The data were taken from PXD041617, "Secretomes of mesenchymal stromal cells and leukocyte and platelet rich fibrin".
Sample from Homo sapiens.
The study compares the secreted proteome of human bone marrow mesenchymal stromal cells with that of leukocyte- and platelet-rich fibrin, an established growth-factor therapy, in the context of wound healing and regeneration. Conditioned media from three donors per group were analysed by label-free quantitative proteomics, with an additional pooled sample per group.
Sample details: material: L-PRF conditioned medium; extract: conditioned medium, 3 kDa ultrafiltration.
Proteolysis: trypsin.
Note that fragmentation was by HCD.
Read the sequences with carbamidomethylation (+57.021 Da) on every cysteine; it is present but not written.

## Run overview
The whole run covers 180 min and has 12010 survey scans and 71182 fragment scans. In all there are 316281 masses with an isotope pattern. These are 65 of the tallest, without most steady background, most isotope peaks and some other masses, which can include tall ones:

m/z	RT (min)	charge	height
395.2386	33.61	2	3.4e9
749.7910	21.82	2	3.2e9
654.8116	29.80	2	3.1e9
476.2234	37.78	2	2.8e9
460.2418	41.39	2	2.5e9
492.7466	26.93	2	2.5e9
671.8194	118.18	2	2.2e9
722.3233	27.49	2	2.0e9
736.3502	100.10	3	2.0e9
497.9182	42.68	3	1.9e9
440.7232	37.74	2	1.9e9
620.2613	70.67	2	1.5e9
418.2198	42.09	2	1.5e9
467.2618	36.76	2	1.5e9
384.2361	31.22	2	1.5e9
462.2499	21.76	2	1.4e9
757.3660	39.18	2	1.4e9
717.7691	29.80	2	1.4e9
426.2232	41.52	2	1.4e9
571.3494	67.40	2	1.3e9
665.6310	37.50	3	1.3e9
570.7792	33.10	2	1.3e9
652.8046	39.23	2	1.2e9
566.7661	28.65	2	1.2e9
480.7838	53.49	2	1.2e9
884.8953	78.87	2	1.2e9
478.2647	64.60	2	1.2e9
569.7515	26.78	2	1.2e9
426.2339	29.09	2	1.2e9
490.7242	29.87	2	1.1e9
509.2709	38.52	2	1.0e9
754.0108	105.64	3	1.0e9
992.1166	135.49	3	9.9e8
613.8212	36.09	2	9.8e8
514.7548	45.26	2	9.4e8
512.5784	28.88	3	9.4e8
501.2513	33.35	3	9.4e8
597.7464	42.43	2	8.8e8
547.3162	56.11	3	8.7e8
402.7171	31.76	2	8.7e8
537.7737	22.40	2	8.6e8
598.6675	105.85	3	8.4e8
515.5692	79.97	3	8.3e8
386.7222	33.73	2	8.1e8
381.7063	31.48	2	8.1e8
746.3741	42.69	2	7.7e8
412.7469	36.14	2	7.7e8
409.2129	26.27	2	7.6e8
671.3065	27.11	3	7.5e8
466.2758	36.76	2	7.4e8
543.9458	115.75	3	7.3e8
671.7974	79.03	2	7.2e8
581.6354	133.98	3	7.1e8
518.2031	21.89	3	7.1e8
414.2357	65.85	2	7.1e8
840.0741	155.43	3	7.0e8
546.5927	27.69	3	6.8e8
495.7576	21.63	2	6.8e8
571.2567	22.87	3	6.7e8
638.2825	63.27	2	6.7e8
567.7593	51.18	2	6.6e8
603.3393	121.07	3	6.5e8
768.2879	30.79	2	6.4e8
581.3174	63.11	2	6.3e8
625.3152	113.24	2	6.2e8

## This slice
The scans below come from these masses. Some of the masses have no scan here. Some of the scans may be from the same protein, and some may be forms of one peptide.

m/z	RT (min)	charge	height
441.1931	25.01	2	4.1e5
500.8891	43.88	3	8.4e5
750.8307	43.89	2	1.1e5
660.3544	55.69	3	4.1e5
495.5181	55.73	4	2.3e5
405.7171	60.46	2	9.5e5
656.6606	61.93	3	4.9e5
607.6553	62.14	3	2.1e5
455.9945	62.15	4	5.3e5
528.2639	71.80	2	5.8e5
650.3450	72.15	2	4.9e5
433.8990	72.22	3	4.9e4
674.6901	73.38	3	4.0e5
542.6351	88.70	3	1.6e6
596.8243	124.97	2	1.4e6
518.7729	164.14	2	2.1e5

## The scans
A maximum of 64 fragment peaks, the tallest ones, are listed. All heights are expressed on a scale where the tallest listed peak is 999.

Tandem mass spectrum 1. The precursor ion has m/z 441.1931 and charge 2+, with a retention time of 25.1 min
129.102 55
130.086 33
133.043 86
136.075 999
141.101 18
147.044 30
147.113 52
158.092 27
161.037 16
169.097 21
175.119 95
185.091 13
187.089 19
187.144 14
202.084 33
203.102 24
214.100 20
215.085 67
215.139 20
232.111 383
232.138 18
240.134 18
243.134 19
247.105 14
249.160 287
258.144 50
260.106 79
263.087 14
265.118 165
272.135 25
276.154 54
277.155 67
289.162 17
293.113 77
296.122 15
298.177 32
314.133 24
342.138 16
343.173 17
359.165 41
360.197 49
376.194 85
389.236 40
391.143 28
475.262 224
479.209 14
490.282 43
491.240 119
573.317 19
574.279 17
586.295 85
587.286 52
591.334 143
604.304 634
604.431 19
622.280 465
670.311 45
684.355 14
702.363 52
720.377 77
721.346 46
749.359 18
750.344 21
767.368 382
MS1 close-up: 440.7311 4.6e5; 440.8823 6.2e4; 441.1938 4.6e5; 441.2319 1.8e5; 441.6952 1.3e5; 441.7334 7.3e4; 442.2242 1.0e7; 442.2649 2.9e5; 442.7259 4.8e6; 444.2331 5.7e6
Peak assignments:
* 622.280 = y_5
* 232.111 = a_2
* 491.240 = y_4
* 175.119 = y_1
* 133.043 = a_1
* 260.106 = b_2
* 360.197 = y_3
* 721.346 = y_6
* 391.143 = b_3
* 158.092 = y_1-NH3
* 232.138 = y_2
* 343.173 = y_3-NH3
Peptide: CVMMQGR (almost certain)
From: Purine nucleoside phosphorylase (PNP, P00491)

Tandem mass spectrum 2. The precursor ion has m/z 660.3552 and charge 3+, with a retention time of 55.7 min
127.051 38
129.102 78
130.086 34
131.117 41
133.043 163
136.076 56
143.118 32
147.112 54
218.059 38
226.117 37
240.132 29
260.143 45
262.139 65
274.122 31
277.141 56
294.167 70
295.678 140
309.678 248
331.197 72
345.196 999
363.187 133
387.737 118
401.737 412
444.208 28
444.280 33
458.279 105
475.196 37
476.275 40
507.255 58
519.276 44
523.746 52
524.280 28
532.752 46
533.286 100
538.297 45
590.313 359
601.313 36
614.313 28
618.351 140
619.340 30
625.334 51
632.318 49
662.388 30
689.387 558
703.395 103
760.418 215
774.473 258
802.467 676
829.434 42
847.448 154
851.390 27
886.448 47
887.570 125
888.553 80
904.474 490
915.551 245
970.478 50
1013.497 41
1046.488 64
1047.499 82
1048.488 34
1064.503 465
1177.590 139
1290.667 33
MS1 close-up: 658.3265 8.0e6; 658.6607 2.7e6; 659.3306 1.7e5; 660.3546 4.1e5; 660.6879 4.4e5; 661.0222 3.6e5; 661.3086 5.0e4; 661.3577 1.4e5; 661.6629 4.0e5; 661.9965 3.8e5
Peak assignments:
* 345.196 = b_6++
* 802.467 = b_7
* 689.387 = b_6
* 904.474 = y_10
* 1064.503 = y_11
* 401.737 = b_7++
* 590.313 = y_6
* 774.473 = a_7
* 309.678 = b_5++
* 915.551 = b_8
* 760.418 = y_8
* 133.043 = Imm-C(cam)
* 847.448 = y_9
* 618.351 = b_5
* 1177.590 = y_12
* 363.187 = y_3
* 458.279 = b_8++
* 703.395 = y_7
* 533.286 = y_5
* 1047.499 = y_11-H2O isotope
* 129.102 = y_1-H2O
* 294.167 = b_2
* 262.139 = y_2
* 1046.488 = y_11-H2O
* 277.141 = b_2-NH3
* 147.112 = y_1
* 523.746 = y_11-H2O++
* 886.448 = y_10-H2O
* 532.752 = y_11++
* 538.297 = b_9++
* 260.143 = b_4++
* 519.276 = b_4
* 829.434 = y_9-H2O
* 476.275 = y_4
* 218.059 = int. CG
* 226.117 = int. PQ
* 601.313 = b_5-NH3
* 130.086 = y_1-NH3
* 1290.667 = y_13
* 274.122 = int. IC
Peptide: HRPQVAIICGSGLGGLTDK (almost certain)
From: Purine nucleoside phosphorylase (PNP, P00491)

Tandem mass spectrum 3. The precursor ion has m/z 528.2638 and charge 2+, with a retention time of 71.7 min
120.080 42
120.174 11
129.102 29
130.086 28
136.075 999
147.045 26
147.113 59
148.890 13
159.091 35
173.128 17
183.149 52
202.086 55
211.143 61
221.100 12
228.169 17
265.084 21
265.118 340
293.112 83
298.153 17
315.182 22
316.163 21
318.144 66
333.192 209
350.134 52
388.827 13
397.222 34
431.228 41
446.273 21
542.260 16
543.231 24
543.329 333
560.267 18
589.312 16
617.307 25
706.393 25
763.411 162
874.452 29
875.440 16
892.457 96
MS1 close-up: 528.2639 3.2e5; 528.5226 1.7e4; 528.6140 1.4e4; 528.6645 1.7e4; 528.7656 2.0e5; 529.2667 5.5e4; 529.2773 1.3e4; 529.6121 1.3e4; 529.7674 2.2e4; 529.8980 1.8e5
Peak assignments:
* 136.075 = Imm-Y
* 265.118 = a_2
* 543.329 = y_4
* 333.192 = y_2
* 763.411 = y_6
* 892.457 = y_7
* 293.112 = b_2
* 318.144 = int. GYP
* 211.143 = int. PL
* 147.113 = y_1
* 350.134 = b_3
* 183.149 = int. PL-CO
* 431.228 = int. GYPL
* 159.091 = Imm-W
* 397.222 = int. PLW
* 129.102 = y_1-H2O
* 874.452 = y_7-H2O
* 130.086 = y_1-NH3
* 706.393 = y_5
* 315.182 = y_2-H2O
* 316.163 = y_2-NH3
* 446.273 = y_3
Peptide: YEGYPLWK (almost certain)
From: Purine nucleoside phosphorylase (PNP, P00491)

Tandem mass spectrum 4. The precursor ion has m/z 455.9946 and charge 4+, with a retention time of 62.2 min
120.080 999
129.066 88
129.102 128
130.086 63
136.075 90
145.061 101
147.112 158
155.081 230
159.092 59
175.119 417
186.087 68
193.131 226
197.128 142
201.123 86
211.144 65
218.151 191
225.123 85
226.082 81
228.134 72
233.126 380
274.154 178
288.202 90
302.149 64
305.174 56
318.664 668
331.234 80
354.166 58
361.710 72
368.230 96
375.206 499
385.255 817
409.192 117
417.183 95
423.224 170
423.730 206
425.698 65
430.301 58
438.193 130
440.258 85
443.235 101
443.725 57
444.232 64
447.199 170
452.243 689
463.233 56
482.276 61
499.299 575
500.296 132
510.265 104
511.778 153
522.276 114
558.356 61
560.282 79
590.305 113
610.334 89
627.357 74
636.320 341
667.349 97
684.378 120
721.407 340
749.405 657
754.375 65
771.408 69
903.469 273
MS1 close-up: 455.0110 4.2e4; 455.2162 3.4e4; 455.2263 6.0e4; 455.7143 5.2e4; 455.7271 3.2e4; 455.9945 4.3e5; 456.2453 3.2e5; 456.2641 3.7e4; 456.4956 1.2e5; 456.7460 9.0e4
Peak assignments:
* 120.080 = Imm-F
* 385.255 = y_3
* 452.243 = b_8++
* 318.664 = b_5++
* 749.405 = b_6
* 499.299 = y_4
* 375.206 = b_6++
* 175.119 = y_1
* 636.320 = b_5
* 721.407 = a_6
* 903.469 = b_8
* 155.081 = int. PG
* 193.131 = y_3++
* 423.730 = b_7++
* 684.378 = y_6
* 409.192 = b_3
* 522.276 = b_4
* 145.061 = int. SG
* 443.235 = b_8-H2O++
* 667.349 = y_6-NH3
* 368.230 = y_3-NH3
* 288.202 = y_2
* 610.334 = y_5-NH3
* 560.282 = b_10-H2O++
* 627.357 = y_5
* 228.134 = int. IN
* 771.408 = y_7
* 186.087 = int. GQ
* 754.375 = y_7-NH3
* 211.144 = int. LP
* 302.149 = int. PGF
* 444.232 = b_8-NH3++ isotope
* 482.276 = y_4-NH3
* 443.725 = b_8-NH3++
Peptide: RDHINLPGFSGQNPLR (almost certain)
From: Purine nucleoside phosphorylase (PNP, P00491)

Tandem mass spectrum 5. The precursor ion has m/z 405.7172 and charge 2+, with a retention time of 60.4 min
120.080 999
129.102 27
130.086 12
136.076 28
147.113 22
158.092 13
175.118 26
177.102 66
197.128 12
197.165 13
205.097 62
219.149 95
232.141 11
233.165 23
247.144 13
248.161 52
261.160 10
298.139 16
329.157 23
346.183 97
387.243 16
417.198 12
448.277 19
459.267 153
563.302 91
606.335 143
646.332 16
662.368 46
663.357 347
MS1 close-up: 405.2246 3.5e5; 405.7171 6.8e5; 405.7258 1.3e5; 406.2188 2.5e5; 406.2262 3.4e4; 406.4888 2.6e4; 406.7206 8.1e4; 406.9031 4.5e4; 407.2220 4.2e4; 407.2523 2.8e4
Peak assignments:
* 120.080 = Imm-F
* 663.357 = y_6
* 459.267 = y_4
* 606.335 = y_5
* 346.183 = y_3
* 177.102 = a_2
* 205.097 = b_2
* 175.118 = y_1
* 329.157 = y_3-NH3
* 233.165 = int. FL-CO
* 646.332 = y_6-NH3
* 158.092 = y_1-NH3
* 232.141 = y_2
* 261.160 = int. FL
Peptide: FGFLNGR (almost certain)
From: Purine nucleoside phosphorylase (PNP, P00491)

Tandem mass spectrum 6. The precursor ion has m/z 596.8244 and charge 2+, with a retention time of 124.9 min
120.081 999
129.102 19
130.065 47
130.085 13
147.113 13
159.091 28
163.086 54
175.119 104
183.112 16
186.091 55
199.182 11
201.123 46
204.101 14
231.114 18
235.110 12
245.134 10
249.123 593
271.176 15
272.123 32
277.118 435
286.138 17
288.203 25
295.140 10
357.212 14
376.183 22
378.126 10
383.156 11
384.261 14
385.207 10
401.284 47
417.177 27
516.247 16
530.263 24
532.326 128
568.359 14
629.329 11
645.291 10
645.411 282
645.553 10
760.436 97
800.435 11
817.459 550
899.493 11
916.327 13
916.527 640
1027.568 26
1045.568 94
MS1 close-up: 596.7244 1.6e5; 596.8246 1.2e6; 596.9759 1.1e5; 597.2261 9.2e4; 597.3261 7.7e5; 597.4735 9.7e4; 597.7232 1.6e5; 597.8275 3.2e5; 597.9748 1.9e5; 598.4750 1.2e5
Peak assignments:
* 120.081 = Imm-F
* 916.527 = y_8
* 249.123 = a_2
* 817.459 = y_7
* 277.118 = b_2
* 645.411 = y_5
* 532.326 = y_4
* 175.119 = y_1
* 760.436 = y_6
* 1045.568 = y_9
* 401.284 = y_3
* 272.123 = int. VGD
* 417.177 = int. GDIM
* 288.203 = y_2
* 376.183 = b_3
* 286.138 = int. EVG
* 271.176 = y_2-NH3
* 384.261 = y_3-NH3
* 899.493 = y_8-NH3
* 800.435 = y_7-NH3
* 385.207 = int. VGDI
Peptide: FEVGDIMLIR (almost certain)
From: Purine nucleoside phosphorylase (PNP, P00491)

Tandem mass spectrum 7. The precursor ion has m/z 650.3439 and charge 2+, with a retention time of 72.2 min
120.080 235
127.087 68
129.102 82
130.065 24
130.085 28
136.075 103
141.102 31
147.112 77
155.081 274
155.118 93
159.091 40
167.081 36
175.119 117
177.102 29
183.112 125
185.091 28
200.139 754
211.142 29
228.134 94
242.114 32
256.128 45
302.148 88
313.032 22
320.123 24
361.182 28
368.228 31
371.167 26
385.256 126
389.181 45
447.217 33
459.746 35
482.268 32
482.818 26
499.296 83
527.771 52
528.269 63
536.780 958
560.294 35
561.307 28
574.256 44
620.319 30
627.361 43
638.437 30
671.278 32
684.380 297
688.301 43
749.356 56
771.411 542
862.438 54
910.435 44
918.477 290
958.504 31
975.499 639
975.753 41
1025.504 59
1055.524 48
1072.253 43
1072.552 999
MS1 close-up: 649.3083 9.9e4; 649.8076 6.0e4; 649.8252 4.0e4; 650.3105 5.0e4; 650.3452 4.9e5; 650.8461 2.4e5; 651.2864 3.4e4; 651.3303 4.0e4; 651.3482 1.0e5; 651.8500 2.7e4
Compared with scan 4, the neutral mass is about 521.28 Da lighter. Recurring here: scan 4's y_1, y_3, y_4, y_5, y_6 and y_7. Moved by the same mass: that scan's b_6 to 228.134 (b_2 here).
Peak assignments:
* 1072.552 = y_10
* 536.780 = y_10++
* 200.139 = a_2
* 975.499 = y_9
* 771.411 = y_7
* 684.380 = y_6
* 918.477 = y_8
* 155.081 = int. PG
* 120.080 = Imm-F
* 385.256 = y_3
* 175.119 = y_1
* 228.134 = b_2
* 302.148 = int. PGF
* 499.296 = y_4
* 127.087 = int. PG-CO
* 528.269 = y_10-NH3++
* 527.771 = y_10-H2O++
* 1055.524 = y_10-NH3
* 389.181 = int. PGFS
* 627.361 = y_5
* 459.746 = y_8++
* 482.268 = y_4-NH3
* 368.228 = y_3-NH3
Peptide: NLPGFSGQNPLR (almost certain)
From: Purine nucleoside phosphorylase (PNP, P00491)

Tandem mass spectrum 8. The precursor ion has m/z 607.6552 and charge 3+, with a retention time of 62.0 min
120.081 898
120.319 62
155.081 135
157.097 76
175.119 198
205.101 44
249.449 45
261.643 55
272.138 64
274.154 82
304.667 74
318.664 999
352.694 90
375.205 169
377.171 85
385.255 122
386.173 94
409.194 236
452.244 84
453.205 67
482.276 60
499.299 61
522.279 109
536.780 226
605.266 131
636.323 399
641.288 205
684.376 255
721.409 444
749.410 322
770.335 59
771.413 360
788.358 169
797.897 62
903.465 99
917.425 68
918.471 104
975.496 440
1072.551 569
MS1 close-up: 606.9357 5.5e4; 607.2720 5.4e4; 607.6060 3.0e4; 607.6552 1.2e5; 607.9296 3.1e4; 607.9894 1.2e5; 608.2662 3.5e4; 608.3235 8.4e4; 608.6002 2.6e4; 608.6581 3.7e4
Same neutral mass as scan 4, in a different charge state and at about the same time. Shared peaks include that scan's b_6, b_6++, b_8++, y_1, y_3, y_4, y_6 and y_7.
Peak assignments:
* 318.664 = b_5++
* 120.081 = Imm-F
* 1072.551 = y_10
* 721.409 = a_6
* 975.496 = y_9
* 636.323 = b_5
* 771.413 = y_7
* 749.410 = b_6
* 684.376 = y_6
* 409.194 = b_3
* 536.780 = y_10++
* 175.119 = y_1
* 375.205 = b_6++
* 155.081 = int. PG
* 385.255 = y_3
* 522.279 = b_4
* 918.471 = y_8
* 452.244 = b_8++
* 272.138 = b_2
* 499.299 = y_4
* 482.276 = y_4-NH3
* 261.643 = b_4++
* 205.101 = b_3++
Peptide: RDHINLPGFSGQNPLR (almost certain)
From: Purine nucleoside phosphorylase (PNP, P00491)

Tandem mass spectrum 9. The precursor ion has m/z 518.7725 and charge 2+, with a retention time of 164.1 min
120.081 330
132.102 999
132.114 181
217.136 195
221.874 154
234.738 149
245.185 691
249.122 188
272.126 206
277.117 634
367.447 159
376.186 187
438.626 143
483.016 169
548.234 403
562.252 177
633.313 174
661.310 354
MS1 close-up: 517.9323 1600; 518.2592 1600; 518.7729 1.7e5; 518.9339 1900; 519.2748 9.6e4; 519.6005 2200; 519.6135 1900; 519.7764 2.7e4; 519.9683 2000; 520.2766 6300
Against scan 6, the neutral mass is about 156.10 Da lighter. The peaks in common include that scan's b_2 and b_3. Shifted by that mass: scan 6's y_2 to 132.102 (y_1 here), y_3 to 245.185 (y_2 here).
Peak assignments:
* 132.102 = y_1
* 245.185 = y_2
* 277.117 = b_2
* 548.234 = b_5
* 120.081 = Imm-F
* 272.126 = int. VGD
* 249.122 = a_2
* 376.186 = b_3
Peptide: FEVGDIMLI (almost certain)
From: Purine nucleoside phosphorylase (PNP, P00491)

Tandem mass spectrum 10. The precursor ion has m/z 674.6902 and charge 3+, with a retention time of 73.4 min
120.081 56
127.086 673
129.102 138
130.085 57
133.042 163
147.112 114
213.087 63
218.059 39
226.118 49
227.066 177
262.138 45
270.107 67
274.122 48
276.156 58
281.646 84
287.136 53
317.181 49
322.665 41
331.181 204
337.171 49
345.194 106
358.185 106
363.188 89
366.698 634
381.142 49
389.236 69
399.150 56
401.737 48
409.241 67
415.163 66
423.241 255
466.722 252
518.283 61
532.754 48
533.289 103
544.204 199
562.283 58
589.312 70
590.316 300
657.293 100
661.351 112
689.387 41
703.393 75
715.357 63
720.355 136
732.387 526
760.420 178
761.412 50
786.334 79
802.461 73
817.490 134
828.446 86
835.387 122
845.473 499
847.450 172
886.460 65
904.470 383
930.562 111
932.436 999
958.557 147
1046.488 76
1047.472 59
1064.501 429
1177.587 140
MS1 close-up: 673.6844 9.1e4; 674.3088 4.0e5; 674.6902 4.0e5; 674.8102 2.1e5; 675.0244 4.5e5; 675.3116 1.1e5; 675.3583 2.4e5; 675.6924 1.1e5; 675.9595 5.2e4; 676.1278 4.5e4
Against scan 2, this peptide measures about 43.01 Da heavier. The peaks in common include that scan's y_6, y_7, y_8, y_9, y_10, y_11, y_11++ and y_12. Moved by the same mass, divided by the ion's charge: scan 2's b_2 to 337.171, b_4 to 562.283, b_4++ to 281.646, b_5 to 661.351, b_5++ to 331.181.
Peak assignments:
* 366.698 = b_6++
* 732.387 = b_6
* 845.473 = b_7
* 1064.501 = y_11
* 904.470 = y_10
* 590.316 = y_6
* 423.241 = b_7++
* 331.181 = b_5++
* 760.420 = y_8
* 847.450 = y_9
* 133.042 = Imm-C(cam)
* 958.557 = b_8
* 1177.587 = y_12
* 129.102 = y_1-H2O
* 147.112 = y_1
* 661.351 = b_5
* 930.562 = a_8
* 358.185 = b_6-NH3++
* 533.289 = y_5
* 363.188 = y_3
* 828.446 = b_7-NH3
* 281.646 = b_4++
* 1046.488 = y_11-H2O
* 703.393 = y_7
* 886.460 = y_10-H2O
* 715.357 = b_6-NH3
* 1047.472 = y_11-NH3
* 562.283 = b_4
* 130.085 = y_1-NH3
* 226.118 = int. PQ
* 337.171 = b_2
* 532.754 = y_11++
* 274.122 = int. IC
* 262.138 = y_2
* 322.665 = b_5-NH3++
* 218.059 = int. CG
Peptide: (+43.01)-HRPQVAIICGSGLGGLTDK (more likely than not)
From: Purine nucleoside phosphorylase (PNP, P00491), if the peptide is right

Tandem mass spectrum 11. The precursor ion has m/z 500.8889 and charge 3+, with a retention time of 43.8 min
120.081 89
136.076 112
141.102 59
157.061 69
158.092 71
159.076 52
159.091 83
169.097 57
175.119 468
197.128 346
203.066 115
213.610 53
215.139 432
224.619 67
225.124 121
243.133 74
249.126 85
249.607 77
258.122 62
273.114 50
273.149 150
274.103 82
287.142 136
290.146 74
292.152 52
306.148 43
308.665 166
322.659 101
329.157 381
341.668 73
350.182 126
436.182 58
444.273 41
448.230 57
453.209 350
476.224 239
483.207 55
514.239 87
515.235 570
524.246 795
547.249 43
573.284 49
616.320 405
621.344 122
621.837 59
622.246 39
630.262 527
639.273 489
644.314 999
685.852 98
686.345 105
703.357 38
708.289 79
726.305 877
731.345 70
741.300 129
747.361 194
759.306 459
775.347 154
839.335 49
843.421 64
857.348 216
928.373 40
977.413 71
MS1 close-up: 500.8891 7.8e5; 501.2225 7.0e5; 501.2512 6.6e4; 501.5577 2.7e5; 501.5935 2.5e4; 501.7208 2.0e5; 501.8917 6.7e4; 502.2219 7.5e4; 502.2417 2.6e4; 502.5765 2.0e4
Peak assignments:
* 644.314 = b_6
* 726.305 = y_6
* 524.246 = y_4
* 639.273 = y_5
* 175.119 = y_1
* 616.320 = a_6
* 329.157 = b_3
* 453.209 = y_3
* 476.224 = b_4
* 857.348 = y_7
* 747.361 = a_7
* 775.347 = b_7
* 287.142 = b_5++
* 203.066 = int. SD
* 136.076 = Imm-Y
* 322.659 = b_6++
* 120.081 = Imm-F
* 274.103 = int. SDA
* 708.289 = y_6-H2O
* 290.146 = y_2
* 977.413 = b_9
* 158.092 = y_1-NH3
* 141.102 = int. PA-CO
* 436.182 = y_3-NH3
* 169.097 = int. PA
* 448.230 = a_4
* 839.335 = y_7-H2O
* 928.373 = y_8
* 622.246 = y_5-NH3
Peptide: GDRFPAMSDAYDR (almost certain)
From: Purine nucleoside phosphorylase (PNP, P00491)

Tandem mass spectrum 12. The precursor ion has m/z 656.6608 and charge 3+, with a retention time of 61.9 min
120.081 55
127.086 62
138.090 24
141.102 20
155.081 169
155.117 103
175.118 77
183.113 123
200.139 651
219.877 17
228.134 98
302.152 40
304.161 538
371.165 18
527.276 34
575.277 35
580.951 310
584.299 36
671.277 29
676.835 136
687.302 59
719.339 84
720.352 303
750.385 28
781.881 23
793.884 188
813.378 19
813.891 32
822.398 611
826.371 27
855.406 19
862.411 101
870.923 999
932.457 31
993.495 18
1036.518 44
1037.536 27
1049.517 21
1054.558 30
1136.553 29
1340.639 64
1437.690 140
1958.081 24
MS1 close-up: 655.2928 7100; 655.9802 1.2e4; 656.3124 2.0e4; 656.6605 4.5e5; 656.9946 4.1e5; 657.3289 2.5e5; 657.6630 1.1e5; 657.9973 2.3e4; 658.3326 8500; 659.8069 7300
Relative to scan 7, this peptide measures about 668.29 Da heavier. The peaks in common include that scan's b_2 and y_1. Shifted by that mass, divided by the ion's charge: scan 7's y_8++ to 793.884 (y_14++ here), y_10++ to 870.923 (y_16++ here).
Peak assignments:
* 870.923 = y_16++
* 200.139 = a_2
* 822.398 = y_15++
* 304.161 = y_2
* 580.951 = y_16+++
* 720.352 = y_13++
* 793.884 = y_14++
* 155.081 = int. PG
* 676.835 = y_12++
* 862.411 = y_16-NH3++
* 228.134 = b_2
* 175.118 = y_1
* 127.086 = int. PG-CO
* 687.302 = y_6
* 120.081 = Imm-F
* 1036.518 = y_9-NH3
* 302.152 = int. PGF
* 584.299 = y_10++
* 527.276 = y_9++
* 813.891 = y_15-NH3++
* 826.371 = y_7-NH3
Peptide: NLPGFSGQNPLRGPNDER (almost certain)
From: Purine nucleoside phosphorylase (PNP, P00491)

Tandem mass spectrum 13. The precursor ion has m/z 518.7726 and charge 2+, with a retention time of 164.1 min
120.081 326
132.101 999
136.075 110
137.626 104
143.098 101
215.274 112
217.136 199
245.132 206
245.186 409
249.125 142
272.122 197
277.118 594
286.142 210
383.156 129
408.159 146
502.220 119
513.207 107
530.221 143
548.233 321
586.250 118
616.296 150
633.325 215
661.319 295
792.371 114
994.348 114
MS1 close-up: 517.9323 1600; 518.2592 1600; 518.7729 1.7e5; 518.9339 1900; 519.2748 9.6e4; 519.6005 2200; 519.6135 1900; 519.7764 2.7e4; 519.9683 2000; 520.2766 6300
The same precursor as scan 9 and at about the same time. The peaks in common include scan 9's b_2, b_5, y_1 and y_2.
Peak assignments:
* 132.101 = y_1
* 277.118 = b_2
* 245.186 = y_2
* 120.081 = Imm-F
* 548.233 = b_5
* 661.319 = b_6
* 633.325 = a_6
* 245.132 = int. IM
* 217.136 = int. IM-CO
* 272.122 = int. VGD
* 530.221 = b_5-H2O
* 249.125 = a_2
Peptide: FEVGDIMLI (almost certain)
From: Purine nucleoside phosphorylase (PNP, P00491)

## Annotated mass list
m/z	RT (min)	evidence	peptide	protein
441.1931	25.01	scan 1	CVMMQGR	PNP
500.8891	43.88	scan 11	GDRFPAMSDAYDR	PNP
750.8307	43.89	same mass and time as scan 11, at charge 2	GDRFPAMSDAYDR	PNP
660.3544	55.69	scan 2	HRPQVAIICGSGLGGLTDK	PNP
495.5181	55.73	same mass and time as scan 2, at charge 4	HRPQVAIICGSGLGGLTDK	PNP
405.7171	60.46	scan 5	FGFLNGR	PNP
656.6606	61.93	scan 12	NLPGFSGQNPLRGPNDER	PNP
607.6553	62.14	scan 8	RDHINLPGFSGQNPLR	PNP
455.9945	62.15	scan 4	RDHINLPGFSGQNPLR	PNP
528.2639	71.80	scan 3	YEGYPLWK	PNP
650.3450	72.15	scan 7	NLPGFSGQNPLR	PNP
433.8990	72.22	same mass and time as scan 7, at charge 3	NLPGFSGQNPLR	PNP
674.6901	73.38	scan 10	(+43.01)-HRPQVAIICGSGLGGLTDK (uncertain)	PNP, if the peptide is right
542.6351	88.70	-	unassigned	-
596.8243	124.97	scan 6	FEVGDIMLIR	PNP
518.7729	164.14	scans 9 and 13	FEVGDIMLI	PNP

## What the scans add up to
- Scans 1, 2, 3, 4, 5, 6, 7, 8, 9, 11, 12 and 13: 10 peptides of Purine nucleoside phosphorylase (PNP, P00491). These scans cover residues 23-41, 70-76, 78-84, 88-95, 124-154 and 156-168 of its 289 residues. Scan 10 may belong here too.